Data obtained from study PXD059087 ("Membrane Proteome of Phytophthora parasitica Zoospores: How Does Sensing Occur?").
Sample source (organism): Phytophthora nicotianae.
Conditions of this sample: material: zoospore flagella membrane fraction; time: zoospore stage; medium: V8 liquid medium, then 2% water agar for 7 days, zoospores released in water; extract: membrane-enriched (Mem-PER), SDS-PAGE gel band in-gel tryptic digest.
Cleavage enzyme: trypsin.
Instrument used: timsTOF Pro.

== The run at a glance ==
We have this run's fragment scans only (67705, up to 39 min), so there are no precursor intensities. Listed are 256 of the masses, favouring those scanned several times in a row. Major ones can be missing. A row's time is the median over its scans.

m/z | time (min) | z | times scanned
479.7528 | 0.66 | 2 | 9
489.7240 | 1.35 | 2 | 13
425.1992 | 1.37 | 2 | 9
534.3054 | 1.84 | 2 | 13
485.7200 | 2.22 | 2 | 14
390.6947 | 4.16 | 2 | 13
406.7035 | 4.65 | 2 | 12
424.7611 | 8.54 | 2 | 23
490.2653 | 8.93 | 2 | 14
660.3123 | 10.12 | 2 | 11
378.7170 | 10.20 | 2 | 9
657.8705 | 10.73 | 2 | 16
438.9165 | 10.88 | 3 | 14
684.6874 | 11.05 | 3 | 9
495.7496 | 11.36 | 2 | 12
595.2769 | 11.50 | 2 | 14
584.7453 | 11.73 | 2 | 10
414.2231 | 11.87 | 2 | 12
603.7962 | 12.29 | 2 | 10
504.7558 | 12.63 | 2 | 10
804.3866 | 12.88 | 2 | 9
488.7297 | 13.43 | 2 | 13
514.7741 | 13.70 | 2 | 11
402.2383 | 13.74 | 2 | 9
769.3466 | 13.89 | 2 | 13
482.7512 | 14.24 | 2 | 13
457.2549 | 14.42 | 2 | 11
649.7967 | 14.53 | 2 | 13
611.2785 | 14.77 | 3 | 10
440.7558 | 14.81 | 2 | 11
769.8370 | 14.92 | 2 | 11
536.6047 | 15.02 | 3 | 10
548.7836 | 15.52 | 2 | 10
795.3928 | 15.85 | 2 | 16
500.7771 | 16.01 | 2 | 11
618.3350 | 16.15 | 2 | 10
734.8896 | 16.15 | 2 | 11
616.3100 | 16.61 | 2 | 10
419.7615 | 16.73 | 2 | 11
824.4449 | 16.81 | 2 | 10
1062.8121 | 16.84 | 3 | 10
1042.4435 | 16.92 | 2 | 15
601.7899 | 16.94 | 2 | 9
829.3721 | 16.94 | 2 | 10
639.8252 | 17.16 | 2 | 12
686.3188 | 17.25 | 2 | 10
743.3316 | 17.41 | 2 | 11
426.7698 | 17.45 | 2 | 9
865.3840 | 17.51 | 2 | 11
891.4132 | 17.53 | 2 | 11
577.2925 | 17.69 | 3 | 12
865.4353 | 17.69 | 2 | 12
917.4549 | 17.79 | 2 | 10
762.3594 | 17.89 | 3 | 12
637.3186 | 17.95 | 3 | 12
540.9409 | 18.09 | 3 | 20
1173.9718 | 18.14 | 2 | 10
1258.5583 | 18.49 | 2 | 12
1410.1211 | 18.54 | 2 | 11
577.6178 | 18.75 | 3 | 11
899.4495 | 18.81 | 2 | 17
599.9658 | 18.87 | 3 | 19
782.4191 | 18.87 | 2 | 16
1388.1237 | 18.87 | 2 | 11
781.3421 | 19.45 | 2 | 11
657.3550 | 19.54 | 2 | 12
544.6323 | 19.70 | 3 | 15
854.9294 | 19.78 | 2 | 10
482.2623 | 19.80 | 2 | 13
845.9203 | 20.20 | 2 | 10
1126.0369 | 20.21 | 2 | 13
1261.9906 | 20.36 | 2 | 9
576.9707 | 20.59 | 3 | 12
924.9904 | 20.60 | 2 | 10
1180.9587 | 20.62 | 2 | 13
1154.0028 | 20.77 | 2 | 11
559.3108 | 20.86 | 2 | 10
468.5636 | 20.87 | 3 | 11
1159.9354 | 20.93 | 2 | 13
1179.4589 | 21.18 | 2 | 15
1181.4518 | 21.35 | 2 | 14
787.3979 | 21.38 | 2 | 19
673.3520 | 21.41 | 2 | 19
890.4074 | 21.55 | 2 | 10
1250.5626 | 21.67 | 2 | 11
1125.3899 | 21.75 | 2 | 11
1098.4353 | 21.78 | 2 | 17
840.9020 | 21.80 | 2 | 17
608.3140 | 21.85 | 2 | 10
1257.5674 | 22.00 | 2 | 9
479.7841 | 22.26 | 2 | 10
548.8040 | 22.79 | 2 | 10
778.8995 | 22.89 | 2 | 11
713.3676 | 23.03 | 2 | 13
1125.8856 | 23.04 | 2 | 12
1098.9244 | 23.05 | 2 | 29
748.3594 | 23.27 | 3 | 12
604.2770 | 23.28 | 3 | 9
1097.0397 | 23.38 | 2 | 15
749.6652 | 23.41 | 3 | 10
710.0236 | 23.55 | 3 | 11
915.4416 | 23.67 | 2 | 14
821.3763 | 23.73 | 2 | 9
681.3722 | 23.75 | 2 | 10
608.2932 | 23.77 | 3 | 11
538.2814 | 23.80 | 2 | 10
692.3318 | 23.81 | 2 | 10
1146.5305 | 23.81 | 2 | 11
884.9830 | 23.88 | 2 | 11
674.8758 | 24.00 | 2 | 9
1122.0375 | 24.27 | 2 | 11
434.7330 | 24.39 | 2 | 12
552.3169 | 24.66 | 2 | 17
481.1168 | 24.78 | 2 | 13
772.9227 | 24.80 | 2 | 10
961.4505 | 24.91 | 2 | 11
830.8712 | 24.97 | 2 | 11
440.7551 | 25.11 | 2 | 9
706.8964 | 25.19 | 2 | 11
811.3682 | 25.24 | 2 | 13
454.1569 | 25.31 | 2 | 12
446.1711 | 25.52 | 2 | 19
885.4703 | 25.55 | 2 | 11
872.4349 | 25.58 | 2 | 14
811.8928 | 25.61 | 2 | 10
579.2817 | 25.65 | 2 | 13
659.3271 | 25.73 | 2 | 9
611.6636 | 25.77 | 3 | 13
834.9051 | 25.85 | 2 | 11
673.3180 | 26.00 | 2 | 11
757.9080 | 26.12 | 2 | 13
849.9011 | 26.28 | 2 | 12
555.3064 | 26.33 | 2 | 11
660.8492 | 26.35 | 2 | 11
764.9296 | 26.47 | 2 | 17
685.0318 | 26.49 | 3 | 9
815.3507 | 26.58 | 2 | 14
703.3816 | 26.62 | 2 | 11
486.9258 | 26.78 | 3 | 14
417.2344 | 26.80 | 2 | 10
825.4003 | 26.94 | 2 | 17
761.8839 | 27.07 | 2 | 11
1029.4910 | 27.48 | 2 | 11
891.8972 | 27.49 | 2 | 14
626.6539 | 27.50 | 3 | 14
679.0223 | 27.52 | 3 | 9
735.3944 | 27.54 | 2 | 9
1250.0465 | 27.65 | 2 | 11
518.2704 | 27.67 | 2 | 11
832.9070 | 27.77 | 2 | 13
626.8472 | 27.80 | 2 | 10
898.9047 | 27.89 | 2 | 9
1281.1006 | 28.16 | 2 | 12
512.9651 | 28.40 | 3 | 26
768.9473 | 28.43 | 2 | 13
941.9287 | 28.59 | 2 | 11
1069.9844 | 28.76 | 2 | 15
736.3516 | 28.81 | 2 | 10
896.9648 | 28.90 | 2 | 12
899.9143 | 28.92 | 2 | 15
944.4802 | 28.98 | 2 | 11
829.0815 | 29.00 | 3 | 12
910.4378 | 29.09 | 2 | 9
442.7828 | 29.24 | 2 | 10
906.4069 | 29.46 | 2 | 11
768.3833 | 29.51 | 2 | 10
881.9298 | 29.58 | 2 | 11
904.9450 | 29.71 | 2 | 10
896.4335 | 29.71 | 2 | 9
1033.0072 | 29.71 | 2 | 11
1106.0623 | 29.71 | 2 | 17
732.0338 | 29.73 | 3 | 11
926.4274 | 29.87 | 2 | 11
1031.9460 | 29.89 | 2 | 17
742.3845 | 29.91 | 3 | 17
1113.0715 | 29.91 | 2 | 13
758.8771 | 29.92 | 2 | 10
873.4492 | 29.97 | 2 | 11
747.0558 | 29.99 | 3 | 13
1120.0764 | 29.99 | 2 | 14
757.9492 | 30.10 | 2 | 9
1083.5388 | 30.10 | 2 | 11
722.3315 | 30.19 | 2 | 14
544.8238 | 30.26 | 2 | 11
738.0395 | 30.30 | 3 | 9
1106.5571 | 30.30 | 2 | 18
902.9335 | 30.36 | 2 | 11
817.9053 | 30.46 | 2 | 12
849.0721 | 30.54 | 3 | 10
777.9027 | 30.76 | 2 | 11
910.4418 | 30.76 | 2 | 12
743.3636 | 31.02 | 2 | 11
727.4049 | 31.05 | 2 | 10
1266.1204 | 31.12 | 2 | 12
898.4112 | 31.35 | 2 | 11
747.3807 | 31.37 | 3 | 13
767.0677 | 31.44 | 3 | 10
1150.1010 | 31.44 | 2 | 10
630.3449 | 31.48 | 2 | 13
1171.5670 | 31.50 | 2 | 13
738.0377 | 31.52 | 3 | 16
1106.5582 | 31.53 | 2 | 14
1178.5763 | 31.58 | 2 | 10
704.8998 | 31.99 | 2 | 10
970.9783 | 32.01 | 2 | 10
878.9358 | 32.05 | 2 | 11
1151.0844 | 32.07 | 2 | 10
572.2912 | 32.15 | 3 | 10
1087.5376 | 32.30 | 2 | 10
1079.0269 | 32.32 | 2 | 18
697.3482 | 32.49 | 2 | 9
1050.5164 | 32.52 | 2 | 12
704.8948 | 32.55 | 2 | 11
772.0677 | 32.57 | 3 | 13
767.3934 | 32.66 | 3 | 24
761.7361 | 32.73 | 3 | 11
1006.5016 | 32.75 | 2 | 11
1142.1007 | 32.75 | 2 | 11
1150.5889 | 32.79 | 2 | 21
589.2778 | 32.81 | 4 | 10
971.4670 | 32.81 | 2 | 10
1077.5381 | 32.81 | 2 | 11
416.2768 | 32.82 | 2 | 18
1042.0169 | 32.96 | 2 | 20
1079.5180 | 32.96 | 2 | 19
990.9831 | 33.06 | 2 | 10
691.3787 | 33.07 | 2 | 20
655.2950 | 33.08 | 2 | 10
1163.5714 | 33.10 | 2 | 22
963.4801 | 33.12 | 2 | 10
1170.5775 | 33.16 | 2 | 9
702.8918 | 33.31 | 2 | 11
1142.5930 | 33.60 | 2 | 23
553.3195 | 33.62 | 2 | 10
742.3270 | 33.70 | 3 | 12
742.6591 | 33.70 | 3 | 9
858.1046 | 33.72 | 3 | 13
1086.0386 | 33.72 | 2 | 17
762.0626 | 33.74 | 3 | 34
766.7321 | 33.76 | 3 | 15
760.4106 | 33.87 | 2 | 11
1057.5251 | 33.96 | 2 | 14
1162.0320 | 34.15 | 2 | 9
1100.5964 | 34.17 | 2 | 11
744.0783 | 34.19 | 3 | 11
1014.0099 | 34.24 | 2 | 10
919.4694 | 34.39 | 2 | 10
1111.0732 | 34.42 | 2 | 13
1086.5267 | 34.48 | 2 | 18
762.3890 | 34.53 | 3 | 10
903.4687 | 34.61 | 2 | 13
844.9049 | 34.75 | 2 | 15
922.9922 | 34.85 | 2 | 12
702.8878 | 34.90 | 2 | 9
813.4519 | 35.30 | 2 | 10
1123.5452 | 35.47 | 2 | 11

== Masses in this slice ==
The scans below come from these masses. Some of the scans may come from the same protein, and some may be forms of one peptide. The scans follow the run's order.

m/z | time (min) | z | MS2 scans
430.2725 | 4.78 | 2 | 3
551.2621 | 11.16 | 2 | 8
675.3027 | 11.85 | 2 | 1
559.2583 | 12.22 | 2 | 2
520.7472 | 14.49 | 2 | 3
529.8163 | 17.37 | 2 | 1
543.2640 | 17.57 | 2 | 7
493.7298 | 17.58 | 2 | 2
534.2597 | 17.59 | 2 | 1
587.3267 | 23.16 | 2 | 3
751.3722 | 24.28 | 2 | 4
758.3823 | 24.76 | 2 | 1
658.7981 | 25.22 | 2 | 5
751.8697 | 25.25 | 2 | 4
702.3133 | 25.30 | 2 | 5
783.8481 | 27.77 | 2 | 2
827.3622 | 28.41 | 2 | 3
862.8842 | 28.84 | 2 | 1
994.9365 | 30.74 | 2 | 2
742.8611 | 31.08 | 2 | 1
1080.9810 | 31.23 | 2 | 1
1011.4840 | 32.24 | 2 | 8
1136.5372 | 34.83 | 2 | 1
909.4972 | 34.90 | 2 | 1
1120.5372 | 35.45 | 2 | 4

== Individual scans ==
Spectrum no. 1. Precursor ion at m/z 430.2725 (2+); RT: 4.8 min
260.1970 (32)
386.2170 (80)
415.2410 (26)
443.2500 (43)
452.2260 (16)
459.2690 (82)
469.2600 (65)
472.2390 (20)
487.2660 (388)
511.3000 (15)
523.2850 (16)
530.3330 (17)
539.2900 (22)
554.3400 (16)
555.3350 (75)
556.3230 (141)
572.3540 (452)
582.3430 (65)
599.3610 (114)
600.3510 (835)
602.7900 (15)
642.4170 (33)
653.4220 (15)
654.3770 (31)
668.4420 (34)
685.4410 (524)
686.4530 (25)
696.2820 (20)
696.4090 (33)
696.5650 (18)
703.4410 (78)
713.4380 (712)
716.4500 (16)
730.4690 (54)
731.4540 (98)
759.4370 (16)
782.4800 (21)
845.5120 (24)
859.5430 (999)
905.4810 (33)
Fragment ions:
- 260.1970: y2
- 703.4410: y6
- 386.2170: b3
- 487.2660: b4
- 600.3510: b5
- 713.4380: b6
- 469.2600: b4-H2O
- 582.3430: b5-H2O
- 696.4090: b6-NH3
- 459.2690: a4
- 572.3540: a5
- 685.4410: a6
- 859.5430: parent
Top hit: RTQTLLK
Chance of being right: 98%

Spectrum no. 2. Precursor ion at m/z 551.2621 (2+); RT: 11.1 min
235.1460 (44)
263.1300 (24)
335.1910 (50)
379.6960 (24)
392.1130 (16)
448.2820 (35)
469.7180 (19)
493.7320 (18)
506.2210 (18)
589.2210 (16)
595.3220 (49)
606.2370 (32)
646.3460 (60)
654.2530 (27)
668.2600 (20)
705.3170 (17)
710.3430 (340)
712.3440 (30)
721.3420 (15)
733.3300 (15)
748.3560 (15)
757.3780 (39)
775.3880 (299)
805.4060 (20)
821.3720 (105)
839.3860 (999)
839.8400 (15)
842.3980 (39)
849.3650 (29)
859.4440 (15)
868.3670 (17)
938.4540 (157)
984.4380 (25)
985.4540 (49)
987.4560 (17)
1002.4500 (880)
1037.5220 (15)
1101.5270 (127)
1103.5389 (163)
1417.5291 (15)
Fragment ions:
- 335.1910: y3
- 448.2820: y4
- 595.3220: y5
- 710.3430: y6
- 839.3860: y7
- 1002.4500: y8
- 654.2530: b5
- 868.3670: b7
- 646.3460: y6-CH4SO
- 775.3880: y7-CH4SO
- 821.3720: y7-H2O
- 938.4540: y8-CH4SO
- 984.4380: y8-H2O
- 235.1460: a2
- 1101.5270: parent
- 392.1130: int(EDM(ox))
Top hit: VYEDM(ox)LTSK
Chance of being right: 99%

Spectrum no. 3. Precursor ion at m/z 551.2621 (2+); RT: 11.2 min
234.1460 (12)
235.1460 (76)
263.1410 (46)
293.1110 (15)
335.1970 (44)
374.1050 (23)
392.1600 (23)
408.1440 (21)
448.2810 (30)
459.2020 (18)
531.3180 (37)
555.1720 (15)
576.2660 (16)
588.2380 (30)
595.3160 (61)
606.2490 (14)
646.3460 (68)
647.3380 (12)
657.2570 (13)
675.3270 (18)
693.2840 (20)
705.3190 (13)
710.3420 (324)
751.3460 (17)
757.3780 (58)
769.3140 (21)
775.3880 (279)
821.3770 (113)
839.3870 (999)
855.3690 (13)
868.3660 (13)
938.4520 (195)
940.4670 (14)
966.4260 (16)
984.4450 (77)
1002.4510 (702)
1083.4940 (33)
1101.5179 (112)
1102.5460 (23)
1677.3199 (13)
The same precursor as scan 2 and at about the same time. Shared peaks include scan 2's y3, y4, y5, y6, y7 and y8.
Fragment ions:
- 234.1460: y2
- 335.1970: y3
- 448.2810: y4
- 595.3160: y5
- 710.3420: y6
- 839.3870: y7
- 1002.4510: y8
- 263.1410: b2
- 531.3180: y5-CH4SO
- 646.3460: y6-CH4SO
- 775.3880: y7-CH4SO
- 821.3770: y7-H2O
- 938.4520: y8-CH4SO
- 984.4450: y8-H2O
- 235.1460: a2
- 1101.5179: parent
- 408.1440: int(YED)
Top hit: VYEDM(ox)LTSK
Chance of being right: 99%

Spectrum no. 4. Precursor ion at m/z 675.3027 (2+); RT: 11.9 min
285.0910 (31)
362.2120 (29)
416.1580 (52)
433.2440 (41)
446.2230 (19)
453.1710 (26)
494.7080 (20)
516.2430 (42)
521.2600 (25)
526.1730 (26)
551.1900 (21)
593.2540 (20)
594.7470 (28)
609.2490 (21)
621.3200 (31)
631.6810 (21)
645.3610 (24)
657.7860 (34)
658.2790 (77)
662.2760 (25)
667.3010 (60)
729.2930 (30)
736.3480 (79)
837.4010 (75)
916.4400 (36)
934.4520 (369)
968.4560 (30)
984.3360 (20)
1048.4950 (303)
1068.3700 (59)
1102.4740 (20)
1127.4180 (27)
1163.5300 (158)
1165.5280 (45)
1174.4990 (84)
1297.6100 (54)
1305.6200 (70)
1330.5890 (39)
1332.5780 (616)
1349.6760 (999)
Fragment ions:
- 433.2440: y4
- 621.3200: y6
- 736.3480: y7
- 837.4010: y8
- 934.4520: y9
- 1048.4950: y10
- 1163.5300: y11
- 416.1580: b3
- 729.2930: b6
- 916.4400: y9-H2O
- 516.2430: y10-NH3(2+)
Top hit: WDNPTDTSANTK
Chance of being right: 99%

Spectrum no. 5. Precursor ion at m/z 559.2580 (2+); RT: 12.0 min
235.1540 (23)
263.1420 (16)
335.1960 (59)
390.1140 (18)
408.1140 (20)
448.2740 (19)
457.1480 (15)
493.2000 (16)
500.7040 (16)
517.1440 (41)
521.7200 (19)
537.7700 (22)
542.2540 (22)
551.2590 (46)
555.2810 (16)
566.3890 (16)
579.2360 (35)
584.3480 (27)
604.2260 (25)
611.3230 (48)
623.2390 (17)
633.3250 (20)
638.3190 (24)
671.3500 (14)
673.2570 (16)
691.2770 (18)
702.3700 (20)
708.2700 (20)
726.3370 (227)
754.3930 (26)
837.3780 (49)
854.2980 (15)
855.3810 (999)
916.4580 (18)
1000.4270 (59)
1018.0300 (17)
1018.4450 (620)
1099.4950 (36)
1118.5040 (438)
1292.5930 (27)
Relative to scan 2, the neutral mass is about 15.99 Da heavier. Recurring here: that scan's y3 and y4. Shifted by that mass: that scan's y6 to 726.3370, y7 to 855.3810, y8 to 1018.4450.
Fragment ions:
- 335.1960: y3
- 448.2740: y4
- 726.3370: y6
- 855.3810: y7
- 1018.4450: y8
- 263.1420: b2
- 837.3780: y7-H2O
- 1000.4270: y8-H2O
- 493.2000: int(DM(diox)LT)
Top hit: VYEDM(diox)LTSK
Chance of being right: 90%

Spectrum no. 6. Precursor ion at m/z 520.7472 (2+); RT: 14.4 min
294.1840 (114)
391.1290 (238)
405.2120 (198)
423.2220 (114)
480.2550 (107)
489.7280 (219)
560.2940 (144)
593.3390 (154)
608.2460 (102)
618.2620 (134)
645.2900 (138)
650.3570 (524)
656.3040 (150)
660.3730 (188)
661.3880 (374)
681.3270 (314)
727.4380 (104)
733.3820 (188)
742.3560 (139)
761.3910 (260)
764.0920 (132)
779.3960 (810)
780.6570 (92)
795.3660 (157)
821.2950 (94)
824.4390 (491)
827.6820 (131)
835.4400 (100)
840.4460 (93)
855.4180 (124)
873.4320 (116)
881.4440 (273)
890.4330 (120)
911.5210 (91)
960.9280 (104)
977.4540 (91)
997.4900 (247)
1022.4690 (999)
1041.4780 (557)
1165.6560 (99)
Fragment ions:
- 294.1840: y2
- 423.2220: y3
- 593.3390: y5
- 650.3570: y6
- 779.3960: y7
- 391.1290: b3
- 618.2620: b6
- 405.2120: y3-H2O
- 761.3910: y7-H2O
Top hit: C(cam)TEGGIEFK
Chance of being right: 90%

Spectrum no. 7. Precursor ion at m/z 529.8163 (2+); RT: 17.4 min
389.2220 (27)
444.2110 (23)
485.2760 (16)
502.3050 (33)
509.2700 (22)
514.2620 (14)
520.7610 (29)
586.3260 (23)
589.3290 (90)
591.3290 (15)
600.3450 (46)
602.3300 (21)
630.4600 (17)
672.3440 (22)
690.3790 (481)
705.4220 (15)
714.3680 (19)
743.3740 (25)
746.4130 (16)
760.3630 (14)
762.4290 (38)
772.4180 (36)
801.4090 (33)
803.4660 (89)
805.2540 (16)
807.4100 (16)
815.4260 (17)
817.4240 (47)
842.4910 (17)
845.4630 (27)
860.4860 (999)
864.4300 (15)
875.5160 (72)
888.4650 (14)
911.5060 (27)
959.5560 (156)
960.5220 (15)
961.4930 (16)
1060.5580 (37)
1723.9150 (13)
Fragment ions:
- 389.2220: y3
- 502.3050: y4
- 589.3290: y5
- 690.3790: y6
- 803.4660: y7
- 860.4860: y8
- 959.5560: y9
- 485.2760: y4-NH3
Top hit: VVGITSLQNK
Chance of being right: 99%

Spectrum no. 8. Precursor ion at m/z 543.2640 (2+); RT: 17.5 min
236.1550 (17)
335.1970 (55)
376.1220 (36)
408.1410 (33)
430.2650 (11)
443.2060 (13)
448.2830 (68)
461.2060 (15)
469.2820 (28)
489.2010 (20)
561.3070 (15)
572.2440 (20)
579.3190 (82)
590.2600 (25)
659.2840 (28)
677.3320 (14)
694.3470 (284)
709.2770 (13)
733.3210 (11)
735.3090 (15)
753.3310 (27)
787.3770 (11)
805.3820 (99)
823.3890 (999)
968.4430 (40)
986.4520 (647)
Relative to scan 2, this peptide measures about 16.00 Da lighter. Recurring here: scan 2's y3 and y4. Moved by the same mass: that scan's y5 to 579.3190, y6 to 694.3470, y7 to 823.3890, y8 to 986.4520.
Fragment ions:
- 335.1970: y3
- 448.2830: y4
- 579.3190: y5
- 694.3470: y6
- 823.3890: y7
- 986.4520: y8
- 430.2650: y4-H2O
- 561.3070: y5-H2O
- 805.3820: y7-H2O
- 968.4430: y8-H2O
- 489.2010: b4-H2O
- 733.3210: b6-H2O
- 408.1410: int(YED)
- 461.2060: int(DMLT)
Top hit: VYEDMLTSK
Chance of being right: 99%

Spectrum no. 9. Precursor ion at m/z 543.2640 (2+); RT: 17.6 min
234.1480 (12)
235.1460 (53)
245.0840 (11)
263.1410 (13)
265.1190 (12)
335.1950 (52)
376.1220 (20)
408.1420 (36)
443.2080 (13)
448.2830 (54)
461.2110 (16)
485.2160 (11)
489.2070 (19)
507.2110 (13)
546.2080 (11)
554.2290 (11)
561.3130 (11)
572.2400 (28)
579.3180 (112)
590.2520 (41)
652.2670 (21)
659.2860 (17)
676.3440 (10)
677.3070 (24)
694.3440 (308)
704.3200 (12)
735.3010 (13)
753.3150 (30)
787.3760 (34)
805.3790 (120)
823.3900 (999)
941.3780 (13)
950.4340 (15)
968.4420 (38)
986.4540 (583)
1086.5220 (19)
Same precursor as scan 8 and at about the same time. The peaks in common include that scan's y3, y4, y5, y6, y7 and y8.
Fragment ions:
- 234.1480: y2
- 335.1950: y3
- 448.2830: y4
- 579.3180: y5
- 694.3440: y6
- 823.3900: y7
- 986.4540: y8
- 263.1410: b2
- 507.2110: b4
- 561.3130: y5-H2O
- 676.3440: y6-H2O
- 805.3790: y7-H2O
- 968.4420: y8-H2O
- 485.2160: y8-NH3(2+)
- 489.2070: b4-H2O
- 235.1460: a2
- 376.1220: int(EDM)
- 408.1420: int(YED)
- 461.2110: int(DMLT)
Top hit: VYEDMLTSK
Chance of being right: 99%

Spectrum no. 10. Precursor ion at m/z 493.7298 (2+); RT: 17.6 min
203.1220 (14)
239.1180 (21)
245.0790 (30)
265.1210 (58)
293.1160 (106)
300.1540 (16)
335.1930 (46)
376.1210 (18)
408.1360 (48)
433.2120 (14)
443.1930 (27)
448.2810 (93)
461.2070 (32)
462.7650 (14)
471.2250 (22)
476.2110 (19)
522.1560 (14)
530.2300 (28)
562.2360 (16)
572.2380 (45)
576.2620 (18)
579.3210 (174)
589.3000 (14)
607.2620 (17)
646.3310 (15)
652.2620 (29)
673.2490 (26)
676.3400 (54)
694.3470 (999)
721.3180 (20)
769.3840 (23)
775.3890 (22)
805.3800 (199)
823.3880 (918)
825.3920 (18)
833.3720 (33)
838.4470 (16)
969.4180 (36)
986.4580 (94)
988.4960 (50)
Relative to scan 8, the neutral mass is about 99.07 Da lighter. Recurring here: that scan's y3, y4, y5, y6 and y7.
Fragment ions:
- 335.1930: y3
- 448.2810: y4
- 579.3210: y5
- 694.3470: y6
- 823.3880: y7
- 293.1160: b2
- 408.1360: b3
- 652.2620: b5
- 676.3400: y6-H2O
- 805.3800: y7-H2O
- 265.1210: a2
- 986.4580: parent
- 245.0790: int(ED)
- 376.1210: int(EDM)
- 433.2120: int(MLTS)
- 461.2070: int(DMLT)
Top hit: YEDMLTSK
Chance of being right: 99%

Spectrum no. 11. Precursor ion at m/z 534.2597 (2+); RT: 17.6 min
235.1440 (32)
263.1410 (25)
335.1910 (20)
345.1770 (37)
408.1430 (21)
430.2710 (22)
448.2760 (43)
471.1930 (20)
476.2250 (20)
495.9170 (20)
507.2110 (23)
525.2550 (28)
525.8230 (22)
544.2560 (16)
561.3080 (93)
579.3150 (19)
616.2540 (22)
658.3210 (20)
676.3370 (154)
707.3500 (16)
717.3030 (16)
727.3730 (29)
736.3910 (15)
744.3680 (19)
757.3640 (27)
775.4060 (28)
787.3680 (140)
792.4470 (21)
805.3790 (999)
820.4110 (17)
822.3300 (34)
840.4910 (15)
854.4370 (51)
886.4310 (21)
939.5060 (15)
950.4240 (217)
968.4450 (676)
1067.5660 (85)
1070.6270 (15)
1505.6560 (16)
Fragment ions: no ion series assigned
Top hit: none found

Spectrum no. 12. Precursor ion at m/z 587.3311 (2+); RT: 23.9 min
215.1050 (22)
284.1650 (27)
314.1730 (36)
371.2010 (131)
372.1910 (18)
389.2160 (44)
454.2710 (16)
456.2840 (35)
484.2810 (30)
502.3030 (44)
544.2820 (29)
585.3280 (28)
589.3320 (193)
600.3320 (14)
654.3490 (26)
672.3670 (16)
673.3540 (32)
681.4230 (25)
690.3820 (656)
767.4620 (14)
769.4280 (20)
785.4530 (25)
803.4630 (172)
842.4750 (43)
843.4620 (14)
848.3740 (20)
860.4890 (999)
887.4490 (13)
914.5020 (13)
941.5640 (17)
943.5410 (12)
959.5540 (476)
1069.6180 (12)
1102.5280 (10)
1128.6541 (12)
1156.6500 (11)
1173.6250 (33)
Against scan 7, the neutral mass is about 115.03 Da heavier. Shared peaks include scan 7's y3, y4, y5, y6, y7, y8 and y9.
Fragment ions:
- 389.2160: y3
- 502.3030: y4
- 589.3320: y5
- 690.3820: y6
- 803.4630: y7
- 860.4890: y8
- 959.5540: y9
- 215.1050: b2
- 314.1730: b3
- 371.2010: b4
- 484.2810: b5
- 585.3280: b6
- 672.3670: b7
- 785.4530: b8
- 372.1910: y3-NH3
- 673.3540: y6-NH3
- 842.4750: y8-H2O
- 843.4620: y8-NH3
- 941.5640: y9-H2O
- 654.3490: b7-H2O
- 456.2840: a5
Top hit: DVVGITSLQNK
Chance of being right: 99%

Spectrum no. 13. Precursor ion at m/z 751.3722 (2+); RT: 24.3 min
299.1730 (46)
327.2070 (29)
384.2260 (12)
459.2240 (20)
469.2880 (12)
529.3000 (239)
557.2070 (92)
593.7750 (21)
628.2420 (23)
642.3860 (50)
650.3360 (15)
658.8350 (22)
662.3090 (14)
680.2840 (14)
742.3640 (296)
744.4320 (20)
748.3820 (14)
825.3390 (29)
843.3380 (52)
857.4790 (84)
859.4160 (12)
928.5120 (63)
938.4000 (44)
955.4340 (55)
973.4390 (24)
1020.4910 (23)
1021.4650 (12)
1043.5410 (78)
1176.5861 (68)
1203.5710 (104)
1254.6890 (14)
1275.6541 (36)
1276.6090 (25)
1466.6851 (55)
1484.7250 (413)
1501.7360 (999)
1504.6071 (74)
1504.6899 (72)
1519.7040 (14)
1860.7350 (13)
Fragment ions:
- 529.3000: y5
- 642.3860: y6
- 857.4790: y8
- 928.5120: y9
- 1043.5410: y10
- 1203.5710: y11
- 658.8350: y12(2+)
- 299.1730: b3
- 973.4390: b9
- 593.7750: y11-NH3(2+)
- 557.2070: b5-NH3
- 628.2420: b6-NH3
- 843.3380: b8-NH3
- 955.4340: b9-H2O
- 742.3640: parent-H2O(2+)
- 1501.7360: parent
Top hit: QGLC(cam)DANTLPDGIK
Chance of being right: 99%

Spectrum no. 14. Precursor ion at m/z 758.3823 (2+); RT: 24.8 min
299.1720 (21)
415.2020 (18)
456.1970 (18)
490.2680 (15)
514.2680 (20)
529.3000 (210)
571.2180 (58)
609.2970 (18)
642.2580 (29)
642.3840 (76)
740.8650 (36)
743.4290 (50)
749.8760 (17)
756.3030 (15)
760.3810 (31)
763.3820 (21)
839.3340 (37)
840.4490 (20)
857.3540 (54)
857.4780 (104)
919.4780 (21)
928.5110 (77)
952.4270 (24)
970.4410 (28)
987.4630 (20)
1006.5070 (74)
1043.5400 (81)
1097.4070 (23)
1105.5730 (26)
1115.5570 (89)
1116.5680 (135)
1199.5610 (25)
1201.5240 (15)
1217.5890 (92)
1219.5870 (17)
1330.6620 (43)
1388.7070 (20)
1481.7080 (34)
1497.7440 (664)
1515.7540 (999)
Compared with scan 13, the neutral mass is about 14.02 Da heavier. Shared peaks include scan 13's b3, y5, y6, y8, y9 and y10. Shifted by that mass: that scan's b9 to 987.4630, y11 to 1217.5890.
Fragment ions:
- 529.3000: y5
- 642.3840: y6
- 743.4290: y7
- 857.4780: y8
- 928.5110: y9
- 1043.5400: y10
- 1217.5890: y11
- 609.2970: y11(2+)
- 1330.6620: y12
- 299.1720: b3
- 987.4630: b9
- 840.4490: y8-NH3
- 456.1970: b4-NH3
- 571.2180: b5-NH3
- 642.2580: b6-NH3
- 756.3030: b7-NH3
- 857.3540: b8-NH3
- 970.4410: b9-NH3
- 1515.7540: parent
Top hit: QGLC(pam)DANTLPDGIK
Chance of being right: 90%

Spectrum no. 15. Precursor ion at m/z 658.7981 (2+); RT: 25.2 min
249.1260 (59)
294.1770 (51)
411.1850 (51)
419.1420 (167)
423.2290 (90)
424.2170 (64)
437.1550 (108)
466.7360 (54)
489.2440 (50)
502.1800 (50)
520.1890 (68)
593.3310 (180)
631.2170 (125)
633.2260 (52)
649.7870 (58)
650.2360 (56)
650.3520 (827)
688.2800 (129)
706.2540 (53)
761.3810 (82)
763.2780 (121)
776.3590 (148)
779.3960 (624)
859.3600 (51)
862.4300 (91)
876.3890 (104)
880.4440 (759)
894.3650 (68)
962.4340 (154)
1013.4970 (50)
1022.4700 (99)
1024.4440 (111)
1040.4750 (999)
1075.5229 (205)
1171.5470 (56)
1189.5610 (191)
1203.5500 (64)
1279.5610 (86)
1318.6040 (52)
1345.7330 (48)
Relative to scan 6, this peptide measures about 276.10 Da heavier. Recurring here: scan 6's y3, y5, y6 and y7. Moved by the same mass: that scan's b6 to 894.3650 (b8 here).
Fragment ions:
- 423.2290: y3
- 593.3310: y5
- 650.3520: y6
- 779.3960: y7
- 880.4440: y8
- 1040.4750: y9
- 437.1550: b3
- 894.3650: b8
- 761.3810: y7-H2O
- 862.4300: y8-H2O
- 1022.4700: y9-H2O
- 419.1420: b3-H2O
- 520.1890: b4-H2O
- 706.2540: b6-H2O
- 763.2780: b7-H2O
- 249.1260: a2
- 649.7870: parent-H2O(2+)
Top hit: EFC(cam)TEGGIEFK
Chance of being right: 99%

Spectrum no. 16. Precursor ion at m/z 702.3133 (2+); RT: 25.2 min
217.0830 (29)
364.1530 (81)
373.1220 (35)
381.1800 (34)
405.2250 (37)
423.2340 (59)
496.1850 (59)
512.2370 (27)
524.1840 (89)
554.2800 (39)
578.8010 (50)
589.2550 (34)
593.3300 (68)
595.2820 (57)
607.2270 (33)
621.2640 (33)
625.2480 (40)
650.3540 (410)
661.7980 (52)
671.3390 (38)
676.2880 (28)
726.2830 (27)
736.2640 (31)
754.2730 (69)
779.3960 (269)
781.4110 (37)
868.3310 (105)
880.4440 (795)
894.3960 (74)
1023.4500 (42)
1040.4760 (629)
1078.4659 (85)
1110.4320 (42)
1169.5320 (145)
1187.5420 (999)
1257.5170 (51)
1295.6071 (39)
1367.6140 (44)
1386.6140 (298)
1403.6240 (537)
Against scan 15, the neutral mass is about 87.03 Da heavier. Shared peaks include scan 15's y5, y6, y7, y8 and y9. Moved by the same mass: that scan's b3 to 524.1840 (b4 here).
Fragment ions:
- 593.3300: y5
- 650.3540: y6
- 779.3960: y7
- 880.4440: y8
- 1040.4760: y9
- 1187.5420: y10
- 217.0830: b2
- 364.1530: b3
- 524.1840: b4
- 754.2730: b6
- 1257.5170: b11
- 1023.4500: y9-NH3
- 1169.5320: y10-H2O
- 607.2270: b5-H2O
- 736.2640: b6-H2O
- 496.1850: a4
- 726.2830: a6
- 1403.6240: parent
Top hit: SEFC(cam)TEGGIEFK
Chance of being right: 99%

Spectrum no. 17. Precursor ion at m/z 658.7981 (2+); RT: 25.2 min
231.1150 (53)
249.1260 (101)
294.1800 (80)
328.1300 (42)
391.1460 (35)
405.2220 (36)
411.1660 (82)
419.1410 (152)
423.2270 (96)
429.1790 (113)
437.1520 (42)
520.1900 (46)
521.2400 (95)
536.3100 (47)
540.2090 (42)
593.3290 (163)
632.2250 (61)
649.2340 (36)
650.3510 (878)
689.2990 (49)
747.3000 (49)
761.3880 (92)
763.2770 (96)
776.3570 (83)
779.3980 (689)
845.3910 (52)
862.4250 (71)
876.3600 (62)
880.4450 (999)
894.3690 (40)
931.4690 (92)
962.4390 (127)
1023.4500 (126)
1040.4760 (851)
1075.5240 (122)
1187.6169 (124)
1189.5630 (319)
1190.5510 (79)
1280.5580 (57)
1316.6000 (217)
The same precursor as scan 15 and at about the same time. Recurring here: that scan's b3, b8, y3, y5, y6, y7, y8 and y9.
Fragment ions:
- 294.1800: y2
- 423.2270: y3
- 536.3100: y4
- 593.3290: y5
- 650.3510: y6
- 779.3980: y7
- 880.4450: y8
- 1040.4760: y9
- 437.1520: b3
- 894.3690: b8
- 761.3880: y7-H2O
- 862.4250: y8-H2O
- 1023.4500: y9-NH3
- 419.1410: b3-H2O
- 520.1900: b4-H2O
- 649.2340: b5-H2O
- 763.2770: b7-H2O
- 876.3600: b8-H2O
- 249.1260: a2
Top hit: EFC(cam)TEGGIEFK
Chance of being right: 99%

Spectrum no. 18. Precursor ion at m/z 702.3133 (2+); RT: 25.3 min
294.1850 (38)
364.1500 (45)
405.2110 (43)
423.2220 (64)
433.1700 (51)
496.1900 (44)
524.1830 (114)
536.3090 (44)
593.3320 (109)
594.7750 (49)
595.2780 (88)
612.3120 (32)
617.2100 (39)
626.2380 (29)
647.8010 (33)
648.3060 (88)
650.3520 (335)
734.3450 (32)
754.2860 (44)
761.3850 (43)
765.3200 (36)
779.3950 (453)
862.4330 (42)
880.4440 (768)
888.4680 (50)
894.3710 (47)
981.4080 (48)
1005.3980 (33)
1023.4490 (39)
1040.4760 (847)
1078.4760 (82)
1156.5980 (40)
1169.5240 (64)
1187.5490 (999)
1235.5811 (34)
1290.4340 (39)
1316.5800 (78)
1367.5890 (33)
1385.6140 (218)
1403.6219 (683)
The same precursor as scan 16 and at about the same time. Shared peaks include that scan's b4, b6, y5, y6, y7, y8, y9 and y10.
Fragment ions:
- 294.1850: y2
- 423.2220: y3
- 536.3090: y4
- 593.3320: y5
- 650.3520: y6
- 779.3950: y7
- 880.4440: y8
- 1040.4760: y9
- 1187.5490: y10
- 1316.5800: y11
- 364.1500: b3
- 524.1830: b4
- 754.2860: b6
- 981.4080: b9
- 405.2110: y3-H2O
- 761.3850: y7-H2O
- 862.4330: y8-H2O
- 1023.4490: y9-NH3
- 1169.5240: y10-H2O
- 496.1900: a4
- 1403.6219: parent
Top hit: SEFC(cam)TEGGIEFK
Chance of being right: 99%

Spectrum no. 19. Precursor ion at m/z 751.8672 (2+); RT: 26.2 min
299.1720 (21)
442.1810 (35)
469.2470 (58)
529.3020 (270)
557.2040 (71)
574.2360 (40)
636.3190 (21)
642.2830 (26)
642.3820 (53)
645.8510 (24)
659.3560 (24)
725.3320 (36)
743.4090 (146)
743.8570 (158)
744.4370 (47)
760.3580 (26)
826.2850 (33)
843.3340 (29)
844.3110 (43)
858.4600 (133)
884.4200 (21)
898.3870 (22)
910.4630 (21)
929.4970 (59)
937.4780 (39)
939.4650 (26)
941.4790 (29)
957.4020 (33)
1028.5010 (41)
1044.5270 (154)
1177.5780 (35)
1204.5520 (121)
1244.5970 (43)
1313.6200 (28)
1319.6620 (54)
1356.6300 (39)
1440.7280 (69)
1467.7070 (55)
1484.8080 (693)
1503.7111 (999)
Against scan 13, this peptide measures about 0.99 Da heavier. Recurring here: scan 13's b3, y5 and y6. Shifted by that mass: scan 13's y8 to 858.4600, y9 to 929.4970, y10 to 1044.5270, y11 to 1204.5520.
Fragment ions:
- 529.3020: y5
- 642.3820: y6
- 858.4600: y8
- 929.4970: y9
- 1044.5270: y10
- 1204.5520: y11
- 299.1720: b3
- 574.2360: b5
- 1356.6300: b13
- 442.1810: b4-NH3
- 557.2040: b5-NH3
- 843.3340: b8-H2O
- 844.3110: b8-NH3
- 957.4020: b9-NH3
Top hit: QGLC(cam)DAN(deam)TLPDGIK
Chance of being right: 95%

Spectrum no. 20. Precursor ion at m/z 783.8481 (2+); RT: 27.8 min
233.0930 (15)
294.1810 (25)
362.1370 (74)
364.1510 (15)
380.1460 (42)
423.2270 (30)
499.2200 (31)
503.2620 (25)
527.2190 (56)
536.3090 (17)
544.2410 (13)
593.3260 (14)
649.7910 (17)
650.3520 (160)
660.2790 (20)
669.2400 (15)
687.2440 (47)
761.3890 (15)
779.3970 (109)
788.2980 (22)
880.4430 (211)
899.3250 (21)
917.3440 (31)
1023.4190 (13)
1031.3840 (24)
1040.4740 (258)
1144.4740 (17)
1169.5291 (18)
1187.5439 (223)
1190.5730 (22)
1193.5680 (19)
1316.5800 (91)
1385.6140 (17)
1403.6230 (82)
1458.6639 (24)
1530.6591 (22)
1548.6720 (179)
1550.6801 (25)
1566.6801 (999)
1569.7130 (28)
Compared with scan 16, the neutral mass is about 163.07 Da heavier. The peaks in common include scan 16's y5, y6, y7, y8, y9 and y10. Moved by the same mass: that scan's b2 to 380.1460 (b3 here), b3 to 527.2190 (b4 here), b4 to 687.2440 (b5 here), b6 to 917.3440 (b7 here).
Fragment ions:
- 294.1810: y2
- 423.2270: y3
- 536.3090: y4
- 593.3260: y5
- 650.3520: y6
- 779.3970: y7
- 880.4430: y8
- 1040.4740: y9
- 1187.5439: y10
- 1316.5800: y11
- 1403.6230: y12
- 380.1460: b3
- 527.2190: b4
- 687.2440: b5
- 788.2980: b6
- 917.3440: b7
- 1031.3840: b9
- 1144.4740: b10
- 761.3890: y7-H2O
- 1169.5291: y10-H2O
- 649.7910: y11-H2O(2+)
- 1385.6140: y12-H2O
- 233.0930: b2-H2O
- 362.1370: b3-H2O
- 669.2400: b5-H2O
- 899.3250: b7-H2O
- 499.2200: a4
- 1566.6801: parent
- 364.1510: int(SEF)
Top hit: YSEFC(cam)TEGGIEFK
Chance of being right: 99%

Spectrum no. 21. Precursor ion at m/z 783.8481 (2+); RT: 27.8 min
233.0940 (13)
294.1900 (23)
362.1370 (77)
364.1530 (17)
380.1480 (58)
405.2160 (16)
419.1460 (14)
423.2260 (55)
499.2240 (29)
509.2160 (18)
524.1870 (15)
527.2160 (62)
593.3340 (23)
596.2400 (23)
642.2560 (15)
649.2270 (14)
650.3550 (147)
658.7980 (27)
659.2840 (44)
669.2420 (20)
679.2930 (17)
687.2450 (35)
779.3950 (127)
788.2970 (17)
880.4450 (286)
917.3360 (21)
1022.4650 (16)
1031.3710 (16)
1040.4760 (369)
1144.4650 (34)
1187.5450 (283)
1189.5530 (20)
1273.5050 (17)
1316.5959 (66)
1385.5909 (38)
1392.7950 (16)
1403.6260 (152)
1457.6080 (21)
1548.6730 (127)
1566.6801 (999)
The same precursor as scan 20 and at about the same time. Shared peaks include that scan's y5, y6, y7, y8, y9, y10, y11 and y12.
Fragment ions:
- 423.2260: y3
- 593.3340: y5
- 650.3550: y6
- 779.3950: y7
- 880.4450: y8
- 1040.4760: y9
- 1187.5450: y10
- 1316.5959: y11
- 658.7980: y11(2+)
- 1403.6260: y12
- 380.1480: b3
- 527.2160: b4
- 687.2450: b5
- 788.2970: b6
- 917.3360: b7
- 1031.3710: b9
- 1144.4650: b10
- 1273.5050: b11
- 405.2160: y3-H2O
- 1022.4650: y9-H2O
- 1385.5909: y12-H2O
- 233.0940: b2-H2O
- 362.1370: b3-H2O
- 669.2420: b5-H2O
- 499.2240: a4
- 1566.6801: parent
- 364.1530: int(SEF)
- 524.1870: int(SEFC(cam))
Top hit: YSEFC(cam)TEGGIEFK
Chance of being right: 99%

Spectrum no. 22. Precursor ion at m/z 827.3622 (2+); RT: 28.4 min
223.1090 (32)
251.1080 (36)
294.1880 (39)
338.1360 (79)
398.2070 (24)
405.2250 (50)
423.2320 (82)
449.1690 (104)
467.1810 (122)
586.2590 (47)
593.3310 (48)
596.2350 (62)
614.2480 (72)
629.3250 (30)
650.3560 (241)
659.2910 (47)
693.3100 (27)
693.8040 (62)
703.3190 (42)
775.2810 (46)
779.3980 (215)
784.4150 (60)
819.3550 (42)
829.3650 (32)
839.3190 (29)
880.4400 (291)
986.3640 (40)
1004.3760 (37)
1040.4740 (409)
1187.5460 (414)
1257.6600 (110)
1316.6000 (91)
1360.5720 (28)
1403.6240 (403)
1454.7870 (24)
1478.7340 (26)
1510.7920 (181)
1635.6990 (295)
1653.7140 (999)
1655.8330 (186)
Compared with scan 20, this peptide measures about 87.03 Da heavier. Recurring here: that scan's y5, y6, y7, y8, y9, y10, y11 and y12. Shifted by that mass: that scan's b3 to 467.1810 (b4 here), b4 to 614.2480 (b5 here), b7 to 1004.3760 (b8 here).
Fragment ions:
- 294.1880: y2
- 423.2320: y3
- 593.3310: y5
- 650.3560: y6
- 779.3980: y7
- 880.4400: y8
- 1040.4740: y9
- 1187.5460: y10
- 1316.6000: y11
- 1403.6240: y12
- 251.1080: b2
- 338.1360: b3
- 467.1810: b4
- 614.2480: b5
- 1004.3760: b8
- 693.3100: y12-H2O(2+)
- 693.8040: y12-NH3(2+)
- 449.1690: b4-H2O
- 596.2350: b5-H2O
- 986.3640: b8-H2O
- 223.1090: a2
- 1653.7140: parent
Top hit: SYSEFC(cam)TEGGIEFK
Chance of being right: 99%

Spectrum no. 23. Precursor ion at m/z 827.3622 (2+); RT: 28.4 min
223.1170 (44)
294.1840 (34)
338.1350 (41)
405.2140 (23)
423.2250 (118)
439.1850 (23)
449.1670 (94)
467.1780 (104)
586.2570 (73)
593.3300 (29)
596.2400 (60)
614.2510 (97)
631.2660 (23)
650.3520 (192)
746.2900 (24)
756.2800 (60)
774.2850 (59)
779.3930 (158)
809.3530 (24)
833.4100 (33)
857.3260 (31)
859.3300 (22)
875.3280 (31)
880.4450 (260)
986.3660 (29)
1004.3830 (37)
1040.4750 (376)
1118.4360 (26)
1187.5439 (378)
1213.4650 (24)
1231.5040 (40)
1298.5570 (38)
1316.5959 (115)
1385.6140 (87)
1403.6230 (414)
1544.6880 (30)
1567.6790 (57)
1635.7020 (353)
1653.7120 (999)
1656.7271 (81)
The same precursor as scan 22 and at about the same time. Shared peaks include scan 22's y5, y6, y7, y8, y9, y10, y11 and y12.
Fragment ions:
- 294.1840: y2
- 423.2250: y3
- 593.3300: y5
- 650.3520: y6
- 779.3930: y7
- 880.4450: y8
- 1040.4750: y9
- 1187.5439: y10
- 1316.5959: y11
- 1403.6230: y12
- 338.1350: b3
- 467.1780: b4
- 614.2510: b5
- 774.2850: b6
- 875.3280: b7
- 1004.3830: b8
- 1231.5040: b11
- 405.2140: y3-H2O
- 1298.5570: y11-H2O
- 1385.6140: y12-H2O
- 449.1670: b4-H2O
- 596.2400: b5-H2O
- 756.2800: b6-H2O
- 857.3260: b7-H2O
- 986.3660: b8-H2O
- 1213.4650: b11-H2O
- 439.1850: a4
- 586.2570: a5
- 746.2900: a6
- 1653.7120: parent
Top hit: SYSEFC(cam)TEGGIEFK
Chance of being right: 99%

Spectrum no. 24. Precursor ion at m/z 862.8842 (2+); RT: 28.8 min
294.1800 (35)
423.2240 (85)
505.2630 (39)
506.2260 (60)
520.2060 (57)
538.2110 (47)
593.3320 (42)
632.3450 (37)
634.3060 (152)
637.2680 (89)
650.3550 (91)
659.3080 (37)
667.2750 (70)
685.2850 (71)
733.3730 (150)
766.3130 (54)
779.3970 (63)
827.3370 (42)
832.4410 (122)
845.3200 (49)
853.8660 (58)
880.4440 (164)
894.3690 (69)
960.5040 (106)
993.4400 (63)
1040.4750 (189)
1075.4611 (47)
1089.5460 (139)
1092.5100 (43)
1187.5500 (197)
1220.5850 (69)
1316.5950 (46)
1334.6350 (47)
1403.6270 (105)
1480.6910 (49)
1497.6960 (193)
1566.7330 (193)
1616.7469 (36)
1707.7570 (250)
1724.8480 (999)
Against scan 22, the neutral mass is about 71.04 Da heavier. Recurring here: that scan's y5, y6, y7, y8, y9, y10, y11 and y12. Shifted by that mass: scan 22's b5 to 685.2850 (b6 here).
Fragment ions:
- 294.1800: y2
- 423.2240: y3
- 593.3320: y5
- 650.3550: y6
- 779.3970: y7
- 880.4440: y8
- 1040.4750: y9
- 1187.5500: y10
- 1316.5950: y11
- 1403.6270: y12
- 538.2110: b5
- 685.2850: b6
- 845.3200: b7
- 632.3450: y6-H2O
- 520.2060: b5-H2O
- 667.2750: b6-H2O
- 853.8660: parent-H2O(2+)
Top hit: ASYSEFC(cam)TEGGIEFK
Chance of being right: 99%

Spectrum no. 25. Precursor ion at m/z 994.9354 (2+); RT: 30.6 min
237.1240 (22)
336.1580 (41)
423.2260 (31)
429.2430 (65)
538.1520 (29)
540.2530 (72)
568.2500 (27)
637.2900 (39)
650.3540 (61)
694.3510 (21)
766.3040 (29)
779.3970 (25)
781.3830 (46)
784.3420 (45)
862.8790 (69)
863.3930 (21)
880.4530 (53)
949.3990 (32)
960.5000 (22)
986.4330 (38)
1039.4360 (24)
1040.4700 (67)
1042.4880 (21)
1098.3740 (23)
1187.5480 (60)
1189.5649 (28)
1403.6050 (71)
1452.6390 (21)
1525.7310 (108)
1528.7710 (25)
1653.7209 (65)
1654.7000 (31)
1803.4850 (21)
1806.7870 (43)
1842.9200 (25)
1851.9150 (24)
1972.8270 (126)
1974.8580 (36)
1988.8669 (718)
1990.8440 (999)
Compared with scan 24, this peptide measures about 264.10 Da heavier. The peaks in common include scan 24's y3, y6, y7, y8, y9 and y10. Shifted by that mass: that scan's b6 to 949.3990 (b8 here).
Fragment ions:
- 423.2260: y3
- 650.3540: y6
- 779.3970: y7
- 880.4530: y8
- 1040.4700: y9
- 1187.5480: y10
- 1653.7209: y14
- 862.8790: y15(2+)
- 336.1580: b3
- 949.3990: b8
- 237.1240: a2
- 986.4330: parent-NH3(2+)
- 1988.8669: parent
Top hit: TYASYSEFC(cam)TEGGIEFK
Chance of being right: 99%

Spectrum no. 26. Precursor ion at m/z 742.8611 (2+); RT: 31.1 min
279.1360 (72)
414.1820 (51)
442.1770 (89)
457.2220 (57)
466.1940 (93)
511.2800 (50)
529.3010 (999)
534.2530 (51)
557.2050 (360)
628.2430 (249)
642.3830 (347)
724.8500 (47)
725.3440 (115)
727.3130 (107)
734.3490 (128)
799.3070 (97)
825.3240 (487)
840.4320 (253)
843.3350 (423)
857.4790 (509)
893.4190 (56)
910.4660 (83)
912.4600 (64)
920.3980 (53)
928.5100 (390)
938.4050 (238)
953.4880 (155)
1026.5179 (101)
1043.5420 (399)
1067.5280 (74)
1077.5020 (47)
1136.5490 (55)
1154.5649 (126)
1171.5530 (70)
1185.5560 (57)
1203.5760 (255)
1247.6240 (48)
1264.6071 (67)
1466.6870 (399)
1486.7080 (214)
Against scan 13, the neutral mass is about 17.02 Da lighter. The peaks in common include scan 13's y5, y6, y8, y9, y10 and y11.
Fragment ions:
- 529.3010: y5
- 642.3830: y6
- 857.4790: y8
- 928.5100: y9
- 1043.5420: y10
- 1203.5760: y11
- 442.1770: b4
- 557.2050: b5
- 628.2430: b6
- 843.3350: b8
- 1026.5179: y10-NH3
- 1185.5560: y11-H2O
- 825.3240: b8-H2O
- 938.4050: b9-H2O
- 414.1820: a4
- 734.3490: parent-NH3(2+)
Top hit: (pyro)-QGLC(cam)DANTLPDGIK
Chance of being right: 90%

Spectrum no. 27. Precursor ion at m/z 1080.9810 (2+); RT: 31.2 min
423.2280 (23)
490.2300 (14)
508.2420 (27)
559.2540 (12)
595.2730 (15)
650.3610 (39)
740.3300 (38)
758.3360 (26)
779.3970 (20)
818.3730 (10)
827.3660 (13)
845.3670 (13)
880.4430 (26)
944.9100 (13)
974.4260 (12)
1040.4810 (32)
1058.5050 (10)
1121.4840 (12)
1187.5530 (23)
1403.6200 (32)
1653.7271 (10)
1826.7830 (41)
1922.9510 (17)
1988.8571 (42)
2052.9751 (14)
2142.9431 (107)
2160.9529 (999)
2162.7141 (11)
Compared with scan 25, this peptide measures about 172.09 Da heavier. The peaks in common include that scan's y3, y6, y7, y8, y9, y10 and y14. Shifted by that mass: that scan's b3 to 508.2420 (b5 here), b8 to 1121.4840 (b10 here).
Fragment ions:
- 423.2280: y3
- 650.3610: y6
- 779.3970: y7
- 880.4430: y8
- 1040.4810: y9
- 1187.5530: y10
- 1403.6200: y12
- 1653.7271: y14
- 827.3660: y14(2+)
- 1988.8571: y17
- 508.2420: b5
- 595.2730: b6
- 758.3360: b7
- 845.3670: b8
- 974.4260: b9
- 1121.4840: b10
- 490.2300: b5-H2O
- 740.3300: b7-H2O
- 2160.9529: parent
Top hit: TATYASYSEFC(cam)TEGGIEFK
Chance of being right: 99%

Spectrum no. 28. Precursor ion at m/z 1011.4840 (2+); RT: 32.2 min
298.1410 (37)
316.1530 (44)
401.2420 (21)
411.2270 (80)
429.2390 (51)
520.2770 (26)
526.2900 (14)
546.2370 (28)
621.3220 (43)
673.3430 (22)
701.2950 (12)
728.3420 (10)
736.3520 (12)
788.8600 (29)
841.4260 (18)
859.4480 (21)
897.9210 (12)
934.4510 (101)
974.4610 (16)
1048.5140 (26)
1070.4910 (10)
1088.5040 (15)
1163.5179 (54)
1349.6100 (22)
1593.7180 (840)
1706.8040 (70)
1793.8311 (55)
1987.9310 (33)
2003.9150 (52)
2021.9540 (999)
Relative to scan 4, the neutral mass is about 672.36 Da heavier. Recurring here: that scan's y6, y7, y9 and y11. Shifted by that mass: that scan's b3 to 1088.5040 (b9 here).
Fragment ions:
- 520.2770: y5
- 621.3220: y6
- 736.3520: y7
- 934.4510: y9
- 1163.5179: y11
- 1349.6100: y12
- 1593.7180: y14
- 1706.8040: y15
- 1793.8311: y16
- 316.1530: b3
- 429.2390: b4
- 526.2900: b5
- 673.3430: b6
- 859.4480: b7
- 974.4610: b8
- 1088.5040: b9
- 788.8600: y14-NH3(2+)
- 298.1410: b3-H2O
- 411.2270: b4-H2O
- 841.4260: b7-H2O
- 1070.4910: b9-H2O
- 401.2420: a4
- 2021.9540: parent
- 546.2370: int(PFWD)
Top hit: VESIPFWDNPTDTSANTK
Chance of being right: 99%

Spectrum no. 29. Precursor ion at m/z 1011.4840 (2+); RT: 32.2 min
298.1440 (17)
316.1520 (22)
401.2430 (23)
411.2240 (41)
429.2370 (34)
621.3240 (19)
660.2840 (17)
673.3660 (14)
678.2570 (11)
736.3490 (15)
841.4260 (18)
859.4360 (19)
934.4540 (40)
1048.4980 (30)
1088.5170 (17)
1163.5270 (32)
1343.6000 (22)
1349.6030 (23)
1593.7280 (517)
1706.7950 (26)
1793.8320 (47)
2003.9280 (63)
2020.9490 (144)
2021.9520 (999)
Same precursor as scan 28 and at about the same time. The peaks in common include that scan's y6, y7, y9, y11, y12, y14, y15 and y16.
Fragment ions:
- 621.3240: y6
- 736.3490: y7
- 934.4540: y9
- 1048.4980: y10
- 1163.5270: y11
- 1349.6030: y12
- 1593.7280: y14
- 1706.7950: y15
- 1793.8320: y16
- 316.1520: b3
- 429.2370: b4
- 673.3660: b6
- 859.4360: b7
- 1088.5170: b9
- 298.1440: b3-H2O
- 411.2240: b4-H2O
- 841.4260: b7-H2O
- 401.2430: a4
- 2021.9520: parent
- 660.2840: int(PFWDN)
Top hit: VESIPFWDNPTDTSANTK
Chance of being right: 99%

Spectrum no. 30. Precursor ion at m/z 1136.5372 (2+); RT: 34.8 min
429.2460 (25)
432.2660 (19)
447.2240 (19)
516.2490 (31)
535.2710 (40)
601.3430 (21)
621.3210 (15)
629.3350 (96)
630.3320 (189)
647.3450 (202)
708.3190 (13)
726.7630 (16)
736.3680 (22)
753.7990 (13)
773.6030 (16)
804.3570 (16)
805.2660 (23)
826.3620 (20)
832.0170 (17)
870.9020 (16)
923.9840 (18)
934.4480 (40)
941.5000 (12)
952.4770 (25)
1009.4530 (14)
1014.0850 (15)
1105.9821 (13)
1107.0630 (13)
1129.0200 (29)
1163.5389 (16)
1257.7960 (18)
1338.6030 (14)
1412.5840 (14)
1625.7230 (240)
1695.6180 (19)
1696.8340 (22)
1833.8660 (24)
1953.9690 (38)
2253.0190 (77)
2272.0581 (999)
Fragment ions:
- 621.3210: y6
- 934.4480: y9
- 1625.7230: y14
- 447.2240: b4
- 647.3450: b6
- 1338.6030: b11
- 804.3570: y14-H2O(2+)
- 516.2490: b5-H2O
- 629.3350: b6-H2O
- 2272.0581: parent
Top hit: AFVESIPFW(diox)DNPTDTSANTK
Chance of being right: 40%

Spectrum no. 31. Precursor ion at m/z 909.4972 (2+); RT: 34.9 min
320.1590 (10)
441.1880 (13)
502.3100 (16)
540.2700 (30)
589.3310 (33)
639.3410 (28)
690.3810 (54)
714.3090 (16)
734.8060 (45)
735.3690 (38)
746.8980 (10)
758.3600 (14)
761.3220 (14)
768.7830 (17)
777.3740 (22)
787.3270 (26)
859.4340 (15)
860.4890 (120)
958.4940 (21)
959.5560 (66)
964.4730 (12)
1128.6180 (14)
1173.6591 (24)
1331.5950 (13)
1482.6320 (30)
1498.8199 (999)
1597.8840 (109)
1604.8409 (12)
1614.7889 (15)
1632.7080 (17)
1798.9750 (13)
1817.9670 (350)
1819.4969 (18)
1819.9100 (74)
Relative to scan 12, this peptide measures about 644.33 Da heavier. Recurring here: that scan's y5, y6, y8 and y9. Shifted by that mass: scan 12's b2 to 859.4340 (b8 here), b3 to 958.4940 (b9 here).
Fragment ions:
- 589.3310: y5
- 690.3810: y6
- 860.4890: y8
- 959.5560: y9
- 1173.6591: y11
- 1498.8199: y14
- 1597.8840: y15
- 320.1590: b3
- 859.4340: b8
- 958.4940: b9
- 1817.9670: parent
- 540.2700: int(PIDDV)
- 639.3410: int(PIDDVV)
Top hit: GYVPIDDVVGITSLQNK
Chance of being right: 90%

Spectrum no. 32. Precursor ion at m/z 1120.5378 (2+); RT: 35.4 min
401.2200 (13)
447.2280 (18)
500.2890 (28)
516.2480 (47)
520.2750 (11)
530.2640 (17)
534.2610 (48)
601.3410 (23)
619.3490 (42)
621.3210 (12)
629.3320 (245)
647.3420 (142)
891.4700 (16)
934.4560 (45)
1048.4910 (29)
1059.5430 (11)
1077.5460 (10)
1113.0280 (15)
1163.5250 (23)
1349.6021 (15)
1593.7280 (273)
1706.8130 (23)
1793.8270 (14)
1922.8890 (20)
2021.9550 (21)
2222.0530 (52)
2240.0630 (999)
Compared with scan 28, this peptide measures about 218.11 Da heavier. Shared peaks include that scan's y5, y6, y9, y11, y12, y14, y15 and y16. Shifted by that mass: that scan's b3 to 534.2610 (b5 here), b4 to 647.3420 (b6 here), b6 to 891.4700 (b8 here), b7 to 1077.5460 (b9 here).
Fragment ions:
- 520.2750: y5
- 621.3210: y6
- 934.4560: y9
- 1048.4910: y10
- 1163.5250: y11
- 1349.6021: y12
- 1593.7280: y14
- 1706.8130: y15
- 1793.8270: y16
- 1922.8890: y17
- 2021.9550: y18
- 447.2280: b4
- 534.2610: b5
- 647.3420: b6
- 891.4700: b8
- 1077.5460: b9
- 516.2480: b5-H2O
- 629.3320: b6-H2O
- 1059.5430: b9-H2O
- 619.3490: a6
- 2240.0630: parent
Top hit: AFVESIPFWDNPTDTSANTK
Chance of being right: 99%

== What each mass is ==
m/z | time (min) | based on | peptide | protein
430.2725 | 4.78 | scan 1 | RTQTLLK | Secreted protein (A0A0W8CTG8)
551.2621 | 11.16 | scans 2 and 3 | VYEDM(ox)LTSK | Secreted protein (A0A0W8CTG8)
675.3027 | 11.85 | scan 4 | WDNPTDTSANTK | Secreted protein (A0A0W8CTG8)
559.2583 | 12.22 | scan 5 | VYEDM(diox)LTSK | Secreted protein (A0A0W8CTG8)
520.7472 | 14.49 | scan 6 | C(cam)TEGGIEFK | Secreted protein (A0A0W8CTG8)
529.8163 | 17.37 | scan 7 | VVGITSLQNK | Secreted protein (A0A0W8CTG8)
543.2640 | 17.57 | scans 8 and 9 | VYEDMLTSK | Secreted protein (A0A0W8CTG8)
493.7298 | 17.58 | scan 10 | YEDMLTSK | Secreted protein (A0A0W8CTG8)
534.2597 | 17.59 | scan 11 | unlabelled | -
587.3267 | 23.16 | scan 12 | DVVGITSLQNK | Secreted protein (A0A0W8CTG8)
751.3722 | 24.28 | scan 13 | QGLC(cam)DANTLPDGIK | Secreted protein (A0A0W8CTG8)
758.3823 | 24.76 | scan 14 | QGLC(pam)DANTLPDGIK | Secreted protein (A0A0W8CTG8)
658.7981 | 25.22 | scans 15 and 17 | EFC(cam)TEGGIEFK | Secreted protein (A0A0W8CTG8)
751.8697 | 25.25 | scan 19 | QGLC(cam)DAN(deam)TLPDGIK | Secreted protein (A0A0W8CTG8)
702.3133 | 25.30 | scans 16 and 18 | SEFC(cam)TEGGIEFK | Secreted protein (A0A0W8CTG8)
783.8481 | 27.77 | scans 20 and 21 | YSEFC(cam)TEGGIEFK | Secreted protein (A0A0W8CTG8)
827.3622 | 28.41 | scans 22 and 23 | SYSEFC(cam)TEGGIEFK | Secreted protein (A0A0W8CTG8)
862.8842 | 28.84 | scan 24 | ASYSEFC(cam)TEGGIEFK | Secreted protein (A0A0W8CTG8)
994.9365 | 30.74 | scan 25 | TYASYSEFC(cam)TEGGIEFK | Secreted protein (A0A0W8CTG8)
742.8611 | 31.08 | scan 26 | (pyro)-QGLC(cam)DANTLPDGIK | Secreted protein (A0A0W8CTG8)
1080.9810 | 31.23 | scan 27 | TATYASYSEFC(cam)TEGGIEFK | Secreted protein (A0A0W8CTG8)
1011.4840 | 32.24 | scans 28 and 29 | VESIPFWDNPTDTSANTK | Secreted protein (A0A0W8CTG8)
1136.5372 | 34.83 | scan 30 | AFVESIPFW(diox)DNPTDTSANTK (only a guess) | Secreted protein (A0A0W8CTG8), if the peptide is right
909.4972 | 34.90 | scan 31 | GYVPIDDVVGITSLQNK | Secreted protein (A0A0W8CTG8)
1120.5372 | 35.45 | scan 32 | AFVESIPFWDNPTDTSANTK | Secreted protein (A0A0W8CTG8)

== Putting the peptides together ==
- Scans 1, 2, 3, 4, 5, 6, 7, 8, 9, 10, 12, 13, 14, 15, 16, 17, 18, 19, 20, 21, 22, 23, 24, 25, 26, 27, 28, 29, 31 and 32: 18 peptides of Secreted protein (AM587_10007727, A0A0W8CTG8). These scans cover residues 220-233, 242-258, 261-279 and 286-321 of its 457 residues. Scan 30 may belong here too.